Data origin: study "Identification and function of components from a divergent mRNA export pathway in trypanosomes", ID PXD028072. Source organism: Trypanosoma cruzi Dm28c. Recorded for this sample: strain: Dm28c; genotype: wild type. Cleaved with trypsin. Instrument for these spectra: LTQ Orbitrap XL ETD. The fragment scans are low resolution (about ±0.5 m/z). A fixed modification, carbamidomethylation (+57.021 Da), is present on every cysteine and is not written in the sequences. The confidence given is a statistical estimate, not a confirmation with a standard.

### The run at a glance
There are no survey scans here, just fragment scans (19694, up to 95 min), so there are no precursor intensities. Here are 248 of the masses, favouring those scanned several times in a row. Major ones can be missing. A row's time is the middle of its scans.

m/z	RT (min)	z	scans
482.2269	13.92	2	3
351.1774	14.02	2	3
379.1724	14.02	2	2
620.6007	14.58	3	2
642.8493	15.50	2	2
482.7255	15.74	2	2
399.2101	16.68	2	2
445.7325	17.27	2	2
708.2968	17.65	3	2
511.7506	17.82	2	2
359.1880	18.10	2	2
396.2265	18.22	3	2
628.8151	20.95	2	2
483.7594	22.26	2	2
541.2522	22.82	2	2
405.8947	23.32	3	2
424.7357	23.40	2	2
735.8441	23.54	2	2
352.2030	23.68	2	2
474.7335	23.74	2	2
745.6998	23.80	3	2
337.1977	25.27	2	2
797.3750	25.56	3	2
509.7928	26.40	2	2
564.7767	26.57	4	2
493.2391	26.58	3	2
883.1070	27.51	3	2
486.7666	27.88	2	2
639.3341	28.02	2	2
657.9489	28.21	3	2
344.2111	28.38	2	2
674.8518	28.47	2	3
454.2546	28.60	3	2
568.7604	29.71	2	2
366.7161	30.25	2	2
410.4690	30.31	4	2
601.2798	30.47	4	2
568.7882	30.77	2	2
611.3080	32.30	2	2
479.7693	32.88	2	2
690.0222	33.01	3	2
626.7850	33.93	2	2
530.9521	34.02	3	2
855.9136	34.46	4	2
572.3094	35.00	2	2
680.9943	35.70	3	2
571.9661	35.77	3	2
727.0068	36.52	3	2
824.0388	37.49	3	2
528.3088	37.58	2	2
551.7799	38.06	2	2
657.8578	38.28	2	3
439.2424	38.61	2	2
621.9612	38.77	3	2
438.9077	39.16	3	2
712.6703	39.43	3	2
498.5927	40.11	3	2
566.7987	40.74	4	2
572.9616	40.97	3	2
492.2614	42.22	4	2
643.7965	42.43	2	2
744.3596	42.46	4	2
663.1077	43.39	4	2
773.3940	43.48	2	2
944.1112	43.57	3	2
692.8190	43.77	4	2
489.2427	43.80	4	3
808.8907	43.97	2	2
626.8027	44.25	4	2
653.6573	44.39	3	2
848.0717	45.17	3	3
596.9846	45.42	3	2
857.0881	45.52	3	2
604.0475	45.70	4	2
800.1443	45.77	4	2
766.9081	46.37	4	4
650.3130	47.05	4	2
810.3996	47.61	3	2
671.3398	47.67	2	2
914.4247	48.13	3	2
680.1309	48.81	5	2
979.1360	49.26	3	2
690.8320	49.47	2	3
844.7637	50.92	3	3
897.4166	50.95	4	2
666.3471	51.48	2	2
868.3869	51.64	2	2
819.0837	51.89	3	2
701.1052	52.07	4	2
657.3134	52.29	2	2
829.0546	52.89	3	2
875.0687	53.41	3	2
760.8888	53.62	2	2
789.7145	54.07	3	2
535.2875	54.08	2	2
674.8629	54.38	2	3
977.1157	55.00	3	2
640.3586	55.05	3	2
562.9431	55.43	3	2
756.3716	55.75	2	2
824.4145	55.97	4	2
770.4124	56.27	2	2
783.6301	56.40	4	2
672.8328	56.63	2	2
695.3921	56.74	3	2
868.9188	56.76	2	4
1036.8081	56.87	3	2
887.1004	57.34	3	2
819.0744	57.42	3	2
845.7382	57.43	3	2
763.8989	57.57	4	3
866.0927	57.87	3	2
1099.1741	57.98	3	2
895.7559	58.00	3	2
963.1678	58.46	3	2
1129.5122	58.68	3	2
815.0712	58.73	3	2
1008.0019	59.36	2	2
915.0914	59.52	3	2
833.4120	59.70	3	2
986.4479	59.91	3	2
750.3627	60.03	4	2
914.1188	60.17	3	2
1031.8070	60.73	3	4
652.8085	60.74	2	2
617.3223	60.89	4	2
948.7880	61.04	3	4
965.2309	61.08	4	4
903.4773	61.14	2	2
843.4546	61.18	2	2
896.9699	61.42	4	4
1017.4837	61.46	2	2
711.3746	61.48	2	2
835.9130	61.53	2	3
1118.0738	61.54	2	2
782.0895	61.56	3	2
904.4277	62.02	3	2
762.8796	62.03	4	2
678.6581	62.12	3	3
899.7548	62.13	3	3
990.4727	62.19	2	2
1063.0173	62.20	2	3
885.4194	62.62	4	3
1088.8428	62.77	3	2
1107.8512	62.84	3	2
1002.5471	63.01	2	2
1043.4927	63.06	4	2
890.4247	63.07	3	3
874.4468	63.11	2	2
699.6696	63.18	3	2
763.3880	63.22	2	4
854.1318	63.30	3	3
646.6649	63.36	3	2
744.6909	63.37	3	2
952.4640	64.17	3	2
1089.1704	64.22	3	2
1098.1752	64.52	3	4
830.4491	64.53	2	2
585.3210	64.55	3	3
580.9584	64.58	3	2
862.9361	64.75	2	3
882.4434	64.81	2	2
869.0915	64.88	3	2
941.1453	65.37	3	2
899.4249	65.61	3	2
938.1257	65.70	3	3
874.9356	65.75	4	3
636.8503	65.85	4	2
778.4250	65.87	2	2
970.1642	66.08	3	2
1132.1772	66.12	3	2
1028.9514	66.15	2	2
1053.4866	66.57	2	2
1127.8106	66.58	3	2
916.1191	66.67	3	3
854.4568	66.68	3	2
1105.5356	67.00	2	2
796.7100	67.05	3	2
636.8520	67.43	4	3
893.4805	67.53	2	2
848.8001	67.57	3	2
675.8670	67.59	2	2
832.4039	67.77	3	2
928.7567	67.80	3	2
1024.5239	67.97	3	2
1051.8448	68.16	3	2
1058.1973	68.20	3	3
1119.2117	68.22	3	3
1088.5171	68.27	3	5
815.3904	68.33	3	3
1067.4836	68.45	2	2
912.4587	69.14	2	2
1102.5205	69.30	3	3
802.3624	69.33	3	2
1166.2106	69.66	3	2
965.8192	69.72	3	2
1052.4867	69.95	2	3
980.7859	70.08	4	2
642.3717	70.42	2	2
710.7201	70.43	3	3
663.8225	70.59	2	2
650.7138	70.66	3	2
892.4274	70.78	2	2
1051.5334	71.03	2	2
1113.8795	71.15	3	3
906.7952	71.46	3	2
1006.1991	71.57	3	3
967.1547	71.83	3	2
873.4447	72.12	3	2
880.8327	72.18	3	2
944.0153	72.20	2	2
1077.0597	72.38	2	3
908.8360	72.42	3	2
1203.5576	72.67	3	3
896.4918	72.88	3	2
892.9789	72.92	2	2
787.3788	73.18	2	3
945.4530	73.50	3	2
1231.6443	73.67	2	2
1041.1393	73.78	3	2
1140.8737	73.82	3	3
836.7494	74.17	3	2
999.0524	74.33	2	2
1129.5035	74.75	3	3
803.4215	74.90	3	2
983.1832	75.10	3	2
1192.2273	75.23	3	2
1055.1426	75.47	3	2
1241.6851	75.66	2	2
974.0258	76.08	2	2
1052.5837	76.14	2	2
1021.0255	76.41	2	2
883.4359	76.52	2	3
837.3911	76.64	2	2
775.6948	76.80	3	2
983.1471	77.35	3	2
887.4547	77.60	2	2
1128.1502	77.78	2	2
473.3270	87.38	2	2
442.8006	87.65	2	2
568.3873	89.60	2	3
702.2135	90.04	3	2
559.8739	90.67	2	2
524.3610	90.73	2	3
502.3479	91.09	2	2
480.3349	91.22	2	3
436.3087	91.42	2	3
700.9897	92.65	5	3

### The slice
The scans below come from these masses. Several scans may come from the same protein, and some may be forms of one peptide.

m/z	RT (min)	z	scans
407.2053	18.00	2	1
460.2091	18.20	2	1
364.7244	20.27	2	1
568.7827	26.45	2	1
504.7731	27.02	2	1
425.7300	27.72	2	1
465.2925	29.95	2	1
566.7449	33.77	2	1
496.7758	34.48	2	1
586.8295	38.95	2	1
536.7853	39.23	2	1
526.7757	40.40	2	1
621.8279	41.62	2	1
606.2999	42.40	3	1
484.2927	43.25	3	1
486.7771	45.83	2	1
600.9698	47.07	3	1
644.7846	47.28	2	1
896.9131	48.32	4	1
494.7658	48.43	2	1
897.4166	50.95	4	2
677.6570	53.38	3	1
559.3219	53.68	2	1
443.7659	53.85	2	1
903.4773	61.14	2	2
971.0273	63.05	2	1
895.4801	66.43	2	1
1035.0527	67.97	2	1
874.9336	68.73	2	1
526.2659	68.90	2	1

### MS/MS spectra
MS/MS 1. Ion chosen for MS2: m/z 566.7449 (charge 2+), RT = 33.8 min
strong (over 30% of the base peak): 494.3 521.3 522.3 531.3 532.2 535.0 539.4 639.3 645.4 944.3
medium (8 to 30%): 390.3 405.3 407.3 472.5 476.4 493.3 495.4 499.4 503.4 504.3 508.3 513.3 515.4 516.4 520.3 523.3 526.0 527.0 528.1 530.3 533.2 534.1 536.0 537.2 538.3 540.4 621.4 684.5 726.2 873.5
Suggested sequence: YESSTASAM(+15.99)VA
Confidence in the match: 90%
Alternative assignments: none found
From: 40S ribosomal protein S13 (TCDM_13834, V5BSE4)
Annotated peaks:
407.3,y4
494.3,y5
495.4,y5 isotope
639.3,b6
726.2,b7
944.3,b9

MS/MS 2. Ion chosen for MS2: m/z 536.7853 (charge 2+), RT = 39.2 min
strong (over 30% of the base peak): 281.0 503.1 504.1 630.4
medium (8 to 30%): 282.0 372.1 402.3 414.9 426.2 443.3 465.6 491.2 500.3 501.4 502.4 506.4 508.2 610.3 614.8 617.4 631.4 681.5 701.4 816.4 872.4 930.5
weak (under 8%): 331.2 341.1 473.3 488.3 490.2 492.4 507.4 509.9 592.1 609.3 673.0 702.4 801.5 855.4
Suggested sequence: AANDAVEAALK
Confidence in the match: 99%
Alternative assignments: none found
From: DUF4139 domain-containing protein (TCDM_01508, V5DQS5)
Annotated peaks:
331.2,y3
372.1,b4
402.3,y4
426.2,b5-NH3
443.3,b5
501.4,y10++
630.4,y6
631.4,y6 isotope
701.4,y7
702.4,y7 isotope
816.4,y8
930.5,y9

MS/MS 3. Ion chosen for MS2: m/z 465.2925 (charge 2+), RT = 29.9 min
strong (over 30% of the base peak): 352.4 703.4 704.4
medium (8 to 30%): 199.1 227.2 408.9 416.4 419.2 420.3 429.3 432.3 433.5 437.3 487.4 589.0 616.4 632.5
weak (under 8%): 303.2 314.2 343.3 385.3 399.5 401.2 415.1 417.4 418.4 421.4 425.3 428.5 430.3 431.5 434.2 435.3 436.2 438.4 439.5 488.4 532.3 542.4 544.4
Suggested sequence: LISEAIKR
Confidence in the match: 99%
Alternative assignments: none found
From: Prohibitin (TCDM_03905, V5DJ73)
Annotated peaks:
199.1,a2
227.2,b2
303.2,y2
314.2,b3
352.4,y6++
408.9,y7++
416.4,y3
425.3,b4-H2O
487.4,y4
488.4,y4 isotope
616.4,y5
703.4,y6
704.4,y6 isotope

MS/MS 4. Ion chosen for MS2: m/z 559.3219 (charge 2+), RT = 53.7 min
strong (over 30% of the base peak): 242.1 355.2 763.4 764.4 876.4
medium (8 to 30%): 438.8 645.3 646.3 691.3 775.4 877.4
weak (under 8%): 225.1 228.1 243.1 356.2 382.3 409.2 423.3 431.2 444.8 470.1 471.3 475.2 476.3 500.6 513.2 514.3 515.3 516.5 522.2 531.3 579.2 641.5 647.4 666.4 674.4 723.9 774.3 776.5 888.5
Suggested sequence: LQLPSGVFTR
Confidence in the match: 99%
Alternative assignments: none found
From: DUF4139 domain-containing protein (TCDM_01508, V5DQS5)
Annotated peaks:
225.1,b2-NH3
242.1,b2
355.2,b3
356.2,b3 isotope
382.3,y7++
423.3,y3
438.8,y8++
666.4,y6
763.4,y7
764.4,y7 isotope
876.4,y8
877.4,y8 isotope

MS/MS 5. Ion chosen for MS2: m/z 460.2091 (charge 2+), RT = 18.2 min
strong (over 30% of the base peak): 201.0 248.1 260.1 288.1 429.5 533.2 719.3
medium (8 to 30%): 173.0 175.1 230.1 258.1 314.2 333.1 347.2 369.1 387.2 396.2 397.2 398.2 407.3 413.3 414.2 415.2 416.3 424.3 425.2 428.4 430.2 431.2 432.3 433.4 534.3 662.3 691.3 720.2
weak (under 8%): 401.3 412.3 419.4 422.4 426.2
Suggested sequence: AEGEAESAR
Confidence in the match: 99%
Alternative assignments: none found
From: Prohibitin (TCDM_03905, V5DJ73)
Annotated peaks:
173.0,a2
175.1,y1
201.0,b2
230.1,a3
258.1,b3
333.1,y3
369.1,b4-H2O
387.2,b4
533.2,y5
534.3,y5 isotope
662.3,y6
719.3,y7
720.2,y7 isotope

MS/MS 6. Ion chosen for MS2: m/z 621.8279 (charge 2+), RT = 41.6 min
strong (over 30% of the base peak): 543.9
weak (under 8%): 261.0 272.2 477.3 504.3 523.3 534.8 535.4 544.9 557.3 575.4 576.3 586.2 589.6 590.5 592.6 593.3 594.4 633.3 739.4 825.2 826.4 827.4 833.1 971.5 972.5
Suggested sequence: GVPYSEPLQPR
Confidence in the match: 95%
Alternative assignments: none found
From: Pumilio protein (TCDM_01096, V5BZN6)
Annotated peaks:
272.2,y2
534.8,y9-H2O++
543.9,y9++
633.3,b6
739.4,y6
826.4,y7
827.4,y7 isotope
971.5,b9

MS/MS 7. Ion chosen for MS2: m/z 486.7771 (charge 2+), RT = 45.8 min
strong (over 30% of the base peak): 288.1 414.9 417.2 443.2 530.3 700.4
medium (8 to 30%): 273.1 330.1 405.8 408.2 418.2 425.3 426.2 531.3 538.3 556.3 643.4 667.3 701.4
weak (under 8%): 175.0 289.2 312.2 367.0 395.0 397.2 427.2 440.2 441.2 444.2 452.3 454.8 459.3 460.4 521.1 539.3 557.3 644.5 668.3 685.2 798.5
Suggested sequence: SGQGLLELR
Confidence in the match: 99%
Alternative assignments: none found
From: Prohibitin (TCDM_03905, V5DJ73)
Annotated peaks:
175.0,y1
273.1,b3
288.1,y2
312.2,b4-H2O
330.1,b4
405.8,y7-H2O++
414.9,y7++
417.2,y3
418.2,y3 isotope
425.3,b5-H2O
426.2,b5-NH3
427.2,b5-NH3 isotope
443.2,b5 or y8++
530.3,y4
531.3,y4 isotope
538.3,b6-H2O
556.3,b6
557.3,b6 isotope
643.4,y5
644.5,y5 isotope
667.3,b7-H2O
685.2,b7
700.4,y6
701.4,y6 isotope

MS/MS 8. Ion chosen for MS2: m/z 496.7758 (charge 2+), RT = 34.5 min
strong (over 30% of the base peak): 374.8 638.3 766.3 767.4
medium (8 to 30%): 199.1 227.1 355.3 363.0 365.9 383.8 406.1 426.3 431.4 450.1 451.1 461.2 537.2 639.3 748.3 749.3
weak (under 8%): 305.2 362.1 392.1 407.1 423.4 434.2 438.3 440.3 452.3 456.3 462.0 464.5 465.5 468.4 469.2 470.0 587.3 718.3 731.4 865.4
Suggested sequence: LLQTMTGTK
Confidence in the match: 99%
Alternative assignments: none found
From: Prohibitin (TCDM_03905, V5DJ73)
Annotated peaks:
199.1,a2
227.1,b2
305.2,y3
355.3,b3
374.8,y7-H2O++
383.8,y7++
406.1,y4
407.1,y4 isotope
431.4,y8-H2O++
438.3,b4-H2O
440.3,y8++
456.3,b4
537.2,y5
587.3,b5
638.3,y6
639.3,y6 isotope
748.3,y7-H2O
766.3,y7
767.4,y7 isotope

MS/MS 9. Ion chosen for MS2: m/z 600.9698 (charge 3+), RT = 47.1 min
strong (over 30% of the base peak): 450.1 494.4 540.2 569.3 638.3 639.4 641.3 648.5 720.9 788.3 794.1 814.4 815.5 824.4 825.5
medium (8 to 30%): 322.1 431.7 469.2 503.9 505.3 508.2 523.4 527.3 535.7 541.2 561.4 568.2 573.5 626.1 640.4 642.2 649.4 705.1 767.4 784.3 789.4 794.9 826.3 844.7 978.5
Suggested sequence: ITGLKDSVYGEGMQFR
Confidence in the match: 99%
Alternative assignments: none found
From: Prohibitin (TCDM_03905, V5DJ73)
Annotated peaks:
322.1,y2
450.1,y3
494.4,y8++
573.5,b11-H2O++
638.3,y5
639.4,y5 isotope
767.4,y6
794.1,y14++
814.4,b8
815.5,b8 isotope
824.4,y7
844.7,y15++

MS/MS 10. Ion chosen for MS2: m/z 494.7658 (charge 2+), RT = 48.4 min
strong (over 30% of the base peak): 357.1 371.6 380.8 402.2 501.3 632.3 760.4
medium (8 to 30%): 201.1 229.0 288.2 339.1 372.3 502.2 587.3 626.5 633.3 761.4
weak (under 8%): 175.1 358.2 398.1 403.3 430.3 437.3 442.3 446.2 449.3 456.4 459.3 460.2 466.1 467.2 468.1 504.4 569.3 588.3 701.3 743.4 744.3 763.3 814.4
Suggested sequence: DLQMVNIR
Confidence in the match: 99%
Alternative assignments: none found
From: Prohibitin (TCDM_03905, V5DJ73)
Annotated peaks:
175.1,y1
201.1,a2
229.0,b2
288.2,y2
339.1,b3-H2O
357.1,b3
358.2,b3 isotope
380.8,y6++
402.2,y3
403.3,y3 isotope
437.3,y7++
460.2,a4
501.3,y4
502.2,y4 isotope
569.3,b5-H2O
587.3,b5
588.3,b5 isotope
632.3,y5
633.3,y5 isotope
701.3,b6
743.4,y6-NH3
760.4,y6
761.4,y6 isotope
814.4,b7

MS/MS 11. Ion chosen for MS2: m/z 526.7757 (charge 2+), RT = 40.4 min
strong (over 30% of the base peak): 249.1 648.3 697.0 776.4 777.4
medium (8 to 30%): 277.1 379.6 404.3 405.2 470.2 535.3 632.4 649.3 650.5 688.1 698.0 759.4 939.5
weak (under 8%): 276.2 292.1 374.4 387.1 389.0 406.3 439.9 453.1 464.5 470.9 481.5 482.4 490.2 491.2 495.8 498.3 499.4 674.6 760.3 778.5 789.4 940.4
Suggested sequence: IYQLMQEK
Confidence in the match: 99%
Alternative assignments: none found
From: Prohibitin (TCDM_03905, V5DJ73)
Annotated peaks:
249.1,a2
276.2,y2
277.1,b2
404.3,y3
405.2,b3
406.3,b3 isotope
470.2,y7++
535.3,y4
648.3,y5
759.4,b6-H2O or y6-NH3
776.4,y6
939.5,y7
940.4,y7 isotope

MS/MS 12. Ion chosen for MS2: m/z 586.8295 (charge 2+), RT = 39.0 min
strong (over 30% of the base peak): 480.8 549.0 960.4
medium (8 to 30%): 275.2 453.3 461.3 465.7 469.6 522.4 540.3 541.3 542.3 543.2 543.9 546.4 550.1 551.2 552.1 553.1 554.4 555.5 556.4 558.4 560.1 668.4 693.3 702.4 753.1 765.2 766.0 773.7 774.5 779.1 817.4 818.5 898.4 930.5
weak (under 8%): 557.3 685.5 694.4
Suggested sequence: ELIDQIADKK
Confidence in the match: 98%
Alternative assignments: none found
From: DUF4139 domain-containing protein (TCDM_01508, V5DQS5)
Annotated peaks:
275.2,y2
453.3,b4-H2O
461.3,y4
522.4,y9++
685.5,y6-NH3
702.4,y6
817.4,y7
818.5,y7 isotope
898.4,b8
930.5,y8

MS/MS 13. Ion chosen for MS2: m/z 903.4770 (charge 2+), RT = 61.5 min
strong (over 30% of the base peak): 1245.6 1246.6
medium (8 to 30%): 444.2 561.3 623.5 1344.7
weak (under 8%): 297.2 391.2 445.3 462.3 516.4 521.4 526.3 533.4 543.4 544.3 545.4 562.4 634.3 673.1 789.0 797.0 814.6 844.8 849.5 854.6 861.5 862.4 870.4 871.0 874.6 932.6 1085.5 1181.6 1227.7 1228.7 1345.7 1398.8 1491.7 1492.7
Suggested sequence: NVTFVPTDANLLLNM(+15.99)K
Confidence in the match: 99%
Alternative assignments: none found
From: Prohibitin (TCDM_03905, V5DJ73)
Annotated peaks:
297.2,b3-H2O
391.2,y3-NH3
444.2,b4-H2O
462.3,b4
521.4,y4
533.4,a5
543.4,b5-H2O
561.3,b5
562.4,b5 isotope
623.5,y11++
634.3,y5
673.1,y12++
797.0,y14++
861.5,y7
874.6,b8
932.6,y8
1227.7,y11-H2O
1245.6,y11
1246.6,y11 isotope
1344.7,y12
1345.7,y12 isotope
1398.8,b13
1491.7,y13
1492.7,y13 isotope

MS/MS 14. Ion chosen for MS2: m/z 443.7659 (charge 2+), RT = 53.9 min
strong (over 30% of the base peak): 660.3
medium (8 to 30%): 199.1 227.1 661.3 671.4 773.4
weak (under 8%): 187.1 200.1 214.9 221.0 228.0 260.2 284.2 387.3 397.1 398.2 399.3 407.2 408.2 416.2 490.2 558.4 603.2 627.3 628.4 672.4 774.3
Suggested sequence: ILGLDDIK
Confidence in the match: 99%
Alternative assignments: none found
From: Prohibitin (TCDM_03905, V5DJ73)
Annotated peaks:
199.1,a2
227.1,b2
260.2,y2
284.2,b3
387.3,y7++
397.1,b4
490.2,y4
603.2,y5
627.3,b6
628.4,b6 isotope
660.3,y6
661.3,y6 isotope
773.4,y7
774.3,y7 isotope

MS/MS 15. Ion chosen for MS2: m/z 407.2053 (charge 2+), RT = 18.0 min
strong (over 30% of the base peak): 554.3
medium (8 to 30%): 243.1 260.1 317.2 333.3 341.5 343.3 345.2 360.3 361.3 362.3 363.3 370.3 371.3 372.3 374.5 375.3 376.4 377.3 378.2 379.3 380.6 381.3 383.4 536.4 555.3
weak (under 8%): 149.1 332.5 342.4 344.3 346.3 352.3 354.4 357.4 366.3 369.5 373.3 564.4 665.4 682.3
Suggested sequence: MQGVGHGK
Confidence in the match: 98%
Alternative assignments: none found
From: 40S ribosomal protein S13 (TCDM_13834, V5BSE4)
Annotated peaks:
243.1,b2-NH3
260.1,b2
317.2,b3
381.3,y4-NH3
554.3,y6
555.3,y6 isotope
665.4,y7-NH3
682.3,y7

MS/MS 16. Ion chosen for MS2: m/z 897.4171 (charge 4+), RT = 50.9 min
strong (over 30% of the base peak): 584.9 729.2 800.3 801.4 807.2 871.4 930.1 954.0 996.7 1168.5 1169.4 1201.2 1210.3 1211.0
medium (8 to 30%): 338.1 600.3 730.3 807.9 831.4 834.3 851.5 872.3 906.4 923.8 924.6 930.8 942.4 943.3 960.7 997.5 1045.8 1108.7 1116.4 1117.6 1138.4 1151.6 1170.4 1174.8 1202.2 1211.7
Suggested sequence: ELGEAEAGLASEHKEEVPEEVNAPEAAAEFDYR
Confidence in the match: 90%
Alternative assignments: none found
From: Putative cytoskeleton associated protein (C3747_83g30, A0A2V2WK71)
Annotated peaks:
338.1,y2
584.9,y10++
600.3,y4
729.2,y5
730.3,y5 isotope
800.3,y6
807.2,b23+++
871.4,y7
872.3,y7 isotope
906.4,b26+++ or y24+++
930.1,b27+++ or b18-H2O++
942.4,y8
943.3,y8 isotope
954.0,y17++
996.7,b29+++
1045.8,b30+++
1108.7,b21-H2O++
1117.6,b21++
1168.5,y10
1169.4,y10 isotope
1174.8,b22++
1201.2,b23-H2O++
1210.3,b23++

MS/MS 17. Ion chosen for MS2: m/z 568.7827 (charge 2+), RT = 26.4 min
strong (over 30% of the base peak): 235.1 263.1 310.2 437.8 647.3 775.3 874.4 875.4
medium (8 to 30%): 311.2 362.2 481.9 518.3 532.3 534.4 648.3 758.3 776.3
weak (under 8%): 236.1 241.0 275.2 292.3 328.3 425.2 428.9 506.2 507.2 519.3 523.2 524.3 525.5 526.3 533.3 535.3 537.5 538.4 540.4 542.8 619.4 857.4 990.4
Suggested sequence: YVVQENEQK
Confidence in the match: 99%
Alternative assignments: none found
From: Prohibitin (TCDM_03905, V5DJ73)
Annotated peaks:
235.1,a2
263.1,b2
275.2,y2
362.2,b3
437.8,y7++
518.3,y4
519.3,y4 isotope
619.4,b5
647.3,y5
648.3,y5 isotope
758.3,y6-NH3
775.3,y6
776.3,y6 isotope
857.4,y7-NH3
874.4,y7
875.4,y7 isotope
990.4,b8

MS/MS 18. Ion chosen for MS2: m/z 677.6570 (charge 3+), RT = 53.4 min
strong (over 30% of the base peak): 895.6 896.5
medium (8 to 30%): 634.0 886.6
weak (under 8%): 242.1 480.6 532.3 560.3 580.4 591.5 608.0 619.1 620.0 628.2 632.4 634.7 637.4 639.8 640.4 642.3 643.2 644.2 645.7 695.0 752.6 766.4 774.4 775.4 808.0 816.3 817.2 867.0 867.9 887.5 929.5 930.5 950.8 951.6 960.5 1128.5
Suggested sequence: LQGTQDDLAEWGHEYLR
Confidence in the match: 99%
Alternative assignments: none found
From: 26S proteasome regulatory non-ATPase subunit (TCDM_02960, V5DLC9)
Annotated peaks:
242.1,b2
580.4,y4
634.0,y16-H2O+++
637.4,y10++
695.0,y11++
752.6,y12++
774.4,y6
816.3,y13++
867.0,y14++
886.6,y15-H2O++
895.6,y15++
960.5,y7

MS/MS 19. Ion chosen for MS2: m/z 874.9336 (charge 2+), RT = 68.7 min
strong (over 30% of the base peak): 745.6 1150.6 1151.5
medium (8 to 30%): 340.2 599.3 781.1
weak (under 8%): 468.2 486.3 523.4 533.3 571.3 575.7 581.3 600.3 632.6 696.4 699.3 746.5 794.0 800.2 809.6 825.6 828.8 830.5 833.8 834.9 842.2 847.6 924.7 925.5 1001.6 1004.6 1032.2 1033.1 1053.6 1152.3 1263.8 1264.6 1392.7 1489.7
Suggested sequence: GMAPEIPEDLYCLIK
Confidence in the match: 99%
Alternative assignments: none found
From: 40S ribosomal protein S13 (TCDM_13834, V5BSE4)
Annotated peaks:
340.2,b4-NH3
468.2,b5-H2O
486.3,b5
533.3,y4
571.3,a6
581.3,b6-H2O
599.3,b6
600.3,b6 isotope
632.6,y10++
745.6,y12++
781.1,y13++
825.6,b8
924.7,y7
1150.6,y9
1151.5,y9 isotope
1263.8,y10
1264.6,y10 isotope
1489.7,b13

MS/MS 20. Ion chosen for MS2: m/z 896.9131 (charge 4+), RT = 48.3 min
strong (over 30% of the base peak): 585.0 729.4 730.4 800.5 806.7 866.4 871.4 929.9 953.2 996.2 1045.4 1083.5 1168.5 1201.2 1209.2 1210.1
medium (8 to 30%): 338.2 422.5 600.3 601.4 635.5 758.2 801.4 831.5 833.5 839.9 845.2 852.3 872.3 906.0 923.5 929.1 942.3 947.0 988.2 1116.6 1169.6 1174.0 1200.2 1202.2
Suggested sequence: ELGEAEAGLAGEHK(+27.99)EEVPEEVNAPEAAAEFDYR
Confidence in the match: 30%
Alternative assignments: (+27.99)-ELGEAEAGLAGEHKEEVPEEVNAPEAAAEFDYR (prob. 5%)
From: Putative cytoskeleton associated protein (C3747_83g30, A0A2V2WK71), if the peptide is right
Annotated peaks under the best match:
338.2,y2
585.0,y10++
600.3,y4
729.4,y5
800.5,y6
801.4,y6 isotope
806.7,b23+++
839.9,b16++
871.4,y7
872.3,y7 isotope
923.5,b10-H2O
929.1,b18-H2O++ or b27+++
1116.6,b21++
1168.5,y10
1169.6,y10 isotope
1200.2,b23-H2O++
1209.2,b23++

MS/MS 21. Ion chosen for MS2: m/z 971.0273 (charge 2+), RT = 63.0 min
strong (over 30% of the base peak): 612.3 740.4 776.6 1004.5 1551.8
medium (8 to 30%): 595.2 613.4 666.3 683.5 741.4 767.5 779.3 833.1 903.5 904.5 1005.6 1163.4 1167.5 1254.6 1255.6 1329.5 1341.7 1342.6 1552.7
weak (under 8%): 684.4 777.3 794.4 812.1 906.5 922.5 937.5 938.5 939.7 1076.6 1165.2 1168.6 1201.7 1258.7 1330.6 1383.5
Suggested sequence: YLIPISSYTYGAPIVQR
Confidence in the match: 99%
Alternative assignments: none found
From: Pumilio protein (TCDM_01096, V5BZN6)
Annotated peaks:
612.3,y5
613.4,y5 isotope
666.3,y6-NH3
683.5,y6
684.4,y6 isotope
740.4,y7
741.4,y7 isotope
767.5,y14-H2O++
776.6,y14++
833.1,y15++
903.5,y8
904.5,y8 isotope
937.5,b8
938.5,b8 isotope
1004.5,y9
1005.6,y9 isotope
1167.5,y10
1168.6,y10 isotope
1201.7,b10
1254.6,y11
1255.6,y11 isotope
1258.7,b11
1329.5,b12
1330.6,b12 isotope
1341.7,y12
1342.6,y12 isotope
1551.8,y14
1552.7,y14 isotope

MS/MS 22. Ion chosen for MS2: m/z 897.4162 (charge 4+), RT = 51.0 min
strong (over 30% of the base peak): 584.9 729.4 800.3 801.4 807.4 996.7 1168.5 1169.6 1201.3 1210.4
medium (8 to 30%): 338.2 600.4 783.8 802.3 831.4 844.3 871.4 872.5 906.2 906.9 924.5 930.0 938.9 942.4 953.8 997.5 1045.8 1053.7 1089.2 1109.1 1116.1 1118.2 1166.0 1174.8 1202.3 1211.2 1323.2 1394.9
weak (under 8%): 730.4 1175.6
The same precursor as scan 16 and at about the same time. The peaks in common include scan 16's y2, y4, y5, y6, y7, y8, y10 and y10++.
Suggested sequence: ELGEAEAGLASEHKEEVPEEVNAPEAAAEFDYR
Confidence in the match: 90%
Alternative assignments: none found
From: Putative cytoskeleton associated protein (C3747_83g30, A0A2V2WK71)
Annotated peaks:
338.2,y2
584.9,y10++
600.4,y4
729.4,y5
730.4,y5 isotope
800.3,y6
807.4,b23+++
871.4,y7
872.5,y7 isotope
906.2,b26+++
930.0,b18-H2O++ or b27+++
938.9,b18++
942.4,y8
953.8,b28+++ or y17++
996.7,b29+++
1045.8,b30+++
1053.7,y29+++
1166.0,b22-NH3++ or b22-H2O++
1168.5,y10
1174.8,b22++
1201.3,b23-H2O++
1210.4,b23++
1323.2,b25++

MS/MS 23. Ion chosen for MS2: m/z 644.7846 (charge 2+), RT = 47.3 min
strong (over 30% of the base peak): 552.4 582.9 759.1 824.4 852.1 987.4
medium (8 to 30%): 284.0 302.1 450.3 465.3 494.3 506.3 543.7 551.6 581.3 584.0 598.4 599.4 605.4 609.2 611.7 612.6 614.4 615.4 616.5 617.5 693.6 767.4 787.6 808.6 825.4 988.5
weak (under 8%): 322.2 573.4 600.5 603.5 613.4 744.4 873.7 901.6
Relative to scan 9, this peptide measures about 512.33 Da lighter. The peaks in common include scan 9's y2, y3, y6 and y7. Moved by the same mass: scan 9's b8 to 302.1 (b3 here).
Suggested sequence: DSVYGEGMQFR
Confidence in the match: 99%
Alternative assignments: none found
From: Prohibitin (TCDM_03905, V5DJ73)
Annotated peaks:
302.1,b3
322.2,y2
450.3,y3
465.3,b4
494.3,y8++ or a5
543.7,y9++
581.3,y4
767.4,y6
824.4,y7
825.4,y7 isotope
987.4,y8
988.5,y8 isotope

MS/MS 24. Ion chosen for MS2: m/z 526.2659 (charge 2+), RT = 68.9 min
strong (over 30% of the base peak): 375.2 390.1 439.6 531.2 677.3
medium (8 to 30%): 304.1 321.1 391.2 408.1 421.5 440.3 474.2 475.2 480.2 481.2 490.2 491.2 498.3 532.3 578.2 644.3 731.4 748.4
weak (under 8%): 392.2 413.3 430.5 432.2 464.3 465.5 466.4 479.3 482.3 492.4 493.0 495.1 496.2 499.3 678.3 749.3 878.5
Suggested sequence: (+42.01)-MFSLGVAER
Confidence in the match: 99%
Alternative assignments: none found
From: Pumilio protein (TCDM_01096, V5BZN6)
Annotated peaks:
304.1,y2
321.1,b2
375.2,y3
390.1,b3-H2O
391.2,b3-H2O isotope
408.1,b3
439.6,y8++
474.2,y4
531.2,y5
532.3,y5 isotope
578.2,b5
644.3,y6
677.3,b6
678.3,b6 isotope
731.4,y7
748.4,b7
749.3,b7 isotope
878.5,y8

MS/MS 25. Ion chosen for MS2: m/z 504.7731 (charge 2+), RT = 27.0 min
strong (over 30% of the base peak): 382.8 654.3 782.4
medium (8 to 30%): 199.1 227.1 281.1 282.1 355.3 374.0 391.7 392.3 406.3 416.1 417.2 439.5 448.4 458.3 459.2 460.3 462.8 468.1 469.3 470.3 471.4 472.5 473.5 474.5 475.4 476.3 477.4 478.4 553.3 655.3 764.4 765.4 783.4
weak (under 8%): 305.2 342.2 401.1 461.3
Against scan 8, the neutral mass is about 15.99 Da heavier. The peaks in common include that scan's b2, b3, y3 and y4. Moved by the same mass, divided by the ion's charge: that scan's y5 to 553.3, y6 to 654.3, y7 to 782.4, y7++ to 391.7, y8++ to 448.4.
Suggested sequence: LLQTM(+15.99)TGTK
Confidence in the match: 99%
Alternative assignments: none found
From: Prohibitin (TCDM_03905, V5DJ73)
Annotated peaks:
199.1,a2
227.1,b2
305.2,y3
355.3,b3
382.8,y7-H2O++
391.7,y7++
406.3,y4
448.4,y8++
553.3,y5
654.3,y6
655.3,y6 isotope
764.4,y7-H2O
782.4,y7
783.4,y7 isotope

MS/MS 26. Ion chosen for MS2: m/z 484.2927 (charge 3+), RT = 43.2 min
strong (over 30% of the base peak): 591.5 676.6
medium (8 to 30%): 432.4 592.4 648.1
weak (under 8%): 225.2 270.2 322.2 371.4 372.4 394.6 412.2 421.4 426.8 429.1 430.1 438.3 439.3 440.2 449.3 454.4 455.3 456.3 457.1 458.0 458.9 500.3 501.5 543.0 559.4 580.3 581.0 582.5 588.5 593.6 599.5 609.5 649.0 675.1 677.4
Suggested sequence: VGLPVDTVAVAGKPK
Confidence in the match: 99%
Alternative assignments: none found
From: 26S proteasome regulatory non-ATPase subunit (TCDM_02960, V5DLC9)
Annotated peaks:
270.2,b3
429.1,y4
432.4,y13+++
438.3,a5
591.5,y12++
648.1,y13++
676.6,y14++

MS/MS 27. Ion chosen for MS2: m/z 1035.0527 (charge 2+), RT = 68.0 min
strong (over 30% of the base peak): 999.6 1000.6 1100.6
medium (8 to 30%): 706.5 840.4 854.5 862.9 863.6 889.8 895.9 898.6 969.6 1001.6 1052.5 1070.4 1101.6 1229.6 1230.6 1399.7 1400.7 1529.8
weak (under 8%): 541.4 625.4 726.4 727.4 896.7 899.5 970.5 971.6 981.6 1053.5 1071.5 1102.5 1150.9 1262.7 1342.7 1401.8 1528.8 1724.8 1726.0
Suggested sequence: LCAPVEGLETPPVEVLAFK
Confidence in the match: 99%
Alternative assignments: none found
From: Pumilio protein (TCDM_01096, V5BZN6)
Annotated peaks:
541.4,b5
706.5,y6
840.4,b8
862.9,y16++
898.6,y17++
969.6,b9 or y18-H2O++
981.6,y9-H2O
999.6,y9
1000.6,y9 isotope
1052.5,b10-H2O
1053.5,b10-H2O isotope
1070.4,b10
1071.5,b10 isotope
1100.6,y10
1101.6,y10 isotope
1229.6,y11
1230.6,y11 isotope
1342.7,y12
1399.7,y13
1400.7,y13 isotope
1528.8,y14
1724.8,y16
1726.0,y16 isotope

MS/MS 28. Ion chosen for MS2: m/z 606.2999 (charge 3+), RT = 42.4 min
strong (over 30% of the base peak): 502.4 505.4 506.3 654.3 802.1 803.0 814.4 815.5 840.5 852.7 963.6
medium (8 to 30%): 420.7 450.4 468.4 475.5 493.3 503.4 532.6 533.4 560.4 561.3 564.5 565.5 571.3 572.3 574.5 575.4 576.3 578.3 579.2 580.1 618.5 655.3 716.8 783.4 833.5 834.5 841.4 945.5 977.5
Relative to scan 9, the neutral mass is about 15.99 Da heavier. Shared peaks include that scan's b8 and y3. Shifted by that mass, divided by the ion's charge: scan 9's y5 to 654.3, y6 to 783.4, y7 to 840.5, y8++ to 502.4, y14++ to 802.1.
Suggested sequence: ITGLKDSVYGEGM(+15.99)QFR
Confidence in the match: 99%
Alternative assignments: none found
From: Prohibitin (TCDM_03905, V5DJ73)
Annotated peaks:
420.7,y7++
450.4,y3
502.4,y8++
654.3,y5
655.3,y5 isotope
716.8,y12++
783.4,y6
802.1,y14++
814.4,b8
815.5,b8 isotope
840.5,y7
841.4,y7 isotope
852.7,y15++
977.5,b9

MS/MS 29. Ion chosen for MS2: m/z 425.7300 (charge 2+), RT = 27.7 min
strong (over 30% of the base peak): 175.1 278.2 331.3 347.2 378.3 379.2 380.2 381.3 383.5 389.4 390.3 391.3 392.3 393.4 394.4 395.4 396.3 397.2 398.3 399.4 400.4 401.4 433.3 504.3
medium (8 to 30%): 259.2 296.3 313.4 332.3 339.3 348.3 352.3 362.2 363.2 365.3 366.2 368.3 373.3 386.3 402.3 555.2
Suggested sequence: (-17.03)-QLAHAATR
Confidence in the match: 98%
Alternative assignments: none found
From: Pumilio protein (TCDM_01096, V5BZN6)
Annotated peaks:
175.1,y1
259.2,y2-NH3
278.2,y5++ or b3-H2O
296.3,b3
347.2,y3
433.3,b4
504.3,b5
555.2,y5

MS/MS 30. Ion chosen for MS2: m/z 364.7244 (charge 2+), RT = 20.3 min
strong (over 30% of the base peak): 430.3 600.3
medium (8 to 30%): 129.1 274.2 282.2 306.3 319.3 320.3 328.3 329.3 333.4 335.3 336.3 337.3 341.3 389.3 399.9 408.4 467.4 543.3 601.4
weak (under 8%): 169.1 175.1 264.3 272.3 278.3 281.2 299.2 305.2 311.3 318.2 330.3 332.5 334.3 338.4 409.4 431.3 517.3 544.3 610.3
Suggested sequence: KGLAPSR
Confidence in the match: 85%
Alternative assignments: none found
From: 40S ribosomal protein S13 (TCDM_13834, V5BSE4)
Annotated peaks:
169.1,b2-NH3
175.1,y1
272.3,y5++
281.2,b3-H2O
282.2,b3-NH3
299.2,b3
430.3,y4
431.3,y4 isotope
467.4,b5
543.3,y5
544.3,y5 isotope
600.3,y6
601.4,y6 isotope

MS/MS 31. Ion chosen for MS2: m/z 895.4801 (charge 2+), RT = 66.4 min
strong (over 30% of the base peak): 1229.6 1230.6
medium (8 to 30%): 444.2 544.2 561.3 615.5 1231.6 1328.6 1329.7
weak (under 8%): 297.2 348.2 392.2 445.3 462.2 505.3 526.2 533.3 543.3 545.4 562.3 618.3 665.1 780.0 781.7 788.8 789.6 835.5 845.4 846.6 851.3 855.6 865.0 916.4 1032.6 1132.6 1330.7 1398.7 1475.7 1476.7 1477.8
Compared with scan 13, this peptide measures about 15.99 Da lighter. Recurring here: scan 13's b4, b5 and b13. Moved by the same mass: that scan's y4 to 505.3, y5 to 618.3, y7 to 845.4, y8 to 916.4, y11 to 1229.6.
Suggested sequence: NVTFVPTDANLLLNMK
Confidence in the match: 99%
Alternative assignments: none found
From: Prohibitin (TCDM_03905, V5DJ73)
Annotated peaks:
297.2,b3-H2O
392.2,y3
444.2,b4-H2O
462.2,b4
505.3,y4
533.3,a5
543.3,b5-H2O
544.2,b5-NH3
545.4,b5-NH3 isotope
561.3,b5
562.3,b5 isotope
615.5,y11++
618.3,y5
780.0,y14-H2O++
845.4,y7
916.4,y8
1132.6,y10
1229.6,y11
1230.6,y11 isotope
1328.6,y12
1329.7,y12 isotope
1398.7,b13
1475.7,y13
1476.7,y13 isotope

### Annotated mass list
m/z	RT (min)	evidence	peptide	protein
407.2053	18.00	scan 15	MQGVGHGK	40S ribosomal protein S13 (V5BSE4)
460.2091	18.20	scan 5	AEGEAESAR	Prohibitin (V5DJ73)
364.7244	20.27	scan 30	KGLAPSR	40S ribosomal protein S13 (V5BSE4)
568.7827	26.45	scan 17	YVVQENEQK	Prohibitin (V5DJ73)
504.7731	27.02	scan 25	LLQTM(+15.99)TGTK	Prohibitin (V5DJ73)
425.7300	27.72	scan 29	(-17.03)-QLAHAATR	Pumilio protein (V5BZN6)
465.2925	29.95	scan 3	LISEAIKR	Prohibitin (V5DJ73)
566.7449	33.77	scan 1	YESSTASAM(+15.99)VA	40S ribosomal protein S13 (V5BSE4)
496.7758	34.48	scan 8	LLQTMTGTK	Prohibitin (V5DJ73)
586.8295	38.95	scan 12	ELIDQIADKK	DUF4139 domain-containing protein (V5DQS5)
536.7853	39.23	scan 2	AANDAVEAALK	DUF4139 domain-containing protein (V5DQS5)
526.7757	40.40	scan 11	IYQLMQEK	Prohibitin (V5DJ73)
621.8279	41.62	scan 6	GVPYSEPLQPR	Pumilio protein (V5BZN6)
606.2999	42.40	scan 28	ITGLKDSVYGEGM(+15.99)QFR	Prohibitin (V5DJ73)
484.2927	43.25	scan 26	VGLPVDTVAVAGKPK	26S proteasome regulatory non-ATPase subunit (V5DLC9)
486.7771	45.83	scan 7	SGQGLLELR	Prohibitin (V5DJ73)
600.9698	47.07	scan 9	ITGLKDSVYGEGMQFR	Prohibitin (V5DJ73)
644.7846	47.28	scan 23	DSVYGEGMQFR	Prohibitin (V5DJ73)
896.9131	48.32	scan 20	ELGEAEAGLAGEHK(+27.99)EEVPEEVNAPEAAAEFDYR (only a guess)	Putative cytoskeleton associated protein (A0A2V2WK71), if the peptide is right
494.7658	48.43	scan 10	DLQMVNIR	Prohibitin (V5DJ73)
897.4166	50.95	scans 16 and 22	ELGEAEAGLASEHKEEVPEEVNAPEAAAEFDYR	Putative cytoskeleton associated protein (A0A2V2WK71)
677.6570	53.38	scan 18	LQGTQDDLAEWGHEYLR	26S proteasome regulatory non-ATPase subunit (V5DLC9)
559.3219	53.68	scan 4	LQLPSGVFTR	DUF4139 domain-containing protein (V5DQS5)
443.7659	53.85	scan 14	ILGLDDIK	Prohibitin (V5DJ73)
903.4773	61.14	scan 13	NVTFVPTDANLLLNM(+15.99)K	Prohibitin (V5DJ73)
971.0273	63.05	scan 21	YLIPISSYTYGAPIVQR	Pumilio protein (V5BZN6)
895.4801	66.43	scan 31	NVTFVPTDANLLLNMK	Prohibitin (V5DJ73)
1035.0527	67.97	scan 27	LCAPVEGLETPPVEVLAFK	Pumilio protein (V5BZN6)
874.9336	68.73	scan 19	GMAPEIPEDLYCLIK	40S ribosomal protein S13 (V5BSE4)
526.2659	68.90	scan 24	(+42.01)-MFSLGVAER	Pumilio protein (V5BZN6)

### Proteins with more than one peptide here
- Scans 1, 15, 19 and 30: 4 peptides of 40S ribosomal protein S13 (TCDM_13834, V5BSE4). These scans cover residues 4-11, 43-49, 79-93 and 141-151 of its 151 residues.
- Scans 2, 4 and 12: 3 peptides of DUF4139 domain-containing protein (TCDM_01508, V5DQS5). These scans cover residues 108-128 and 540-549 of its 572 residues.
- Scans 3, 5, 7, 8, 9, 10, 11, 13, 14, 17, 23, 25, 28 and 31: 11 peptides of Prohibitin (TCDM_03905, V5DJ73). These scans cover residues 39-62, 72-88, 147-154, 195-203, 211-236 and 253-268 of its 272 residues.
- Scans 6, 21, 24, 27 and 29: 5 peptides of Pumilio protein (TCDM_01096, V5BZN6). These scans cover residues 1-9, 377-387, 475-482, 662-680 and 767-783 of its 827 residues.
- Scans 18 and 26: 2 peptides of 26S proteasome regulatory non-ATPase subunit (TCDM_02960, V5DLC9). These scans cover residues 138-154 and 843-857 of its 904 residues.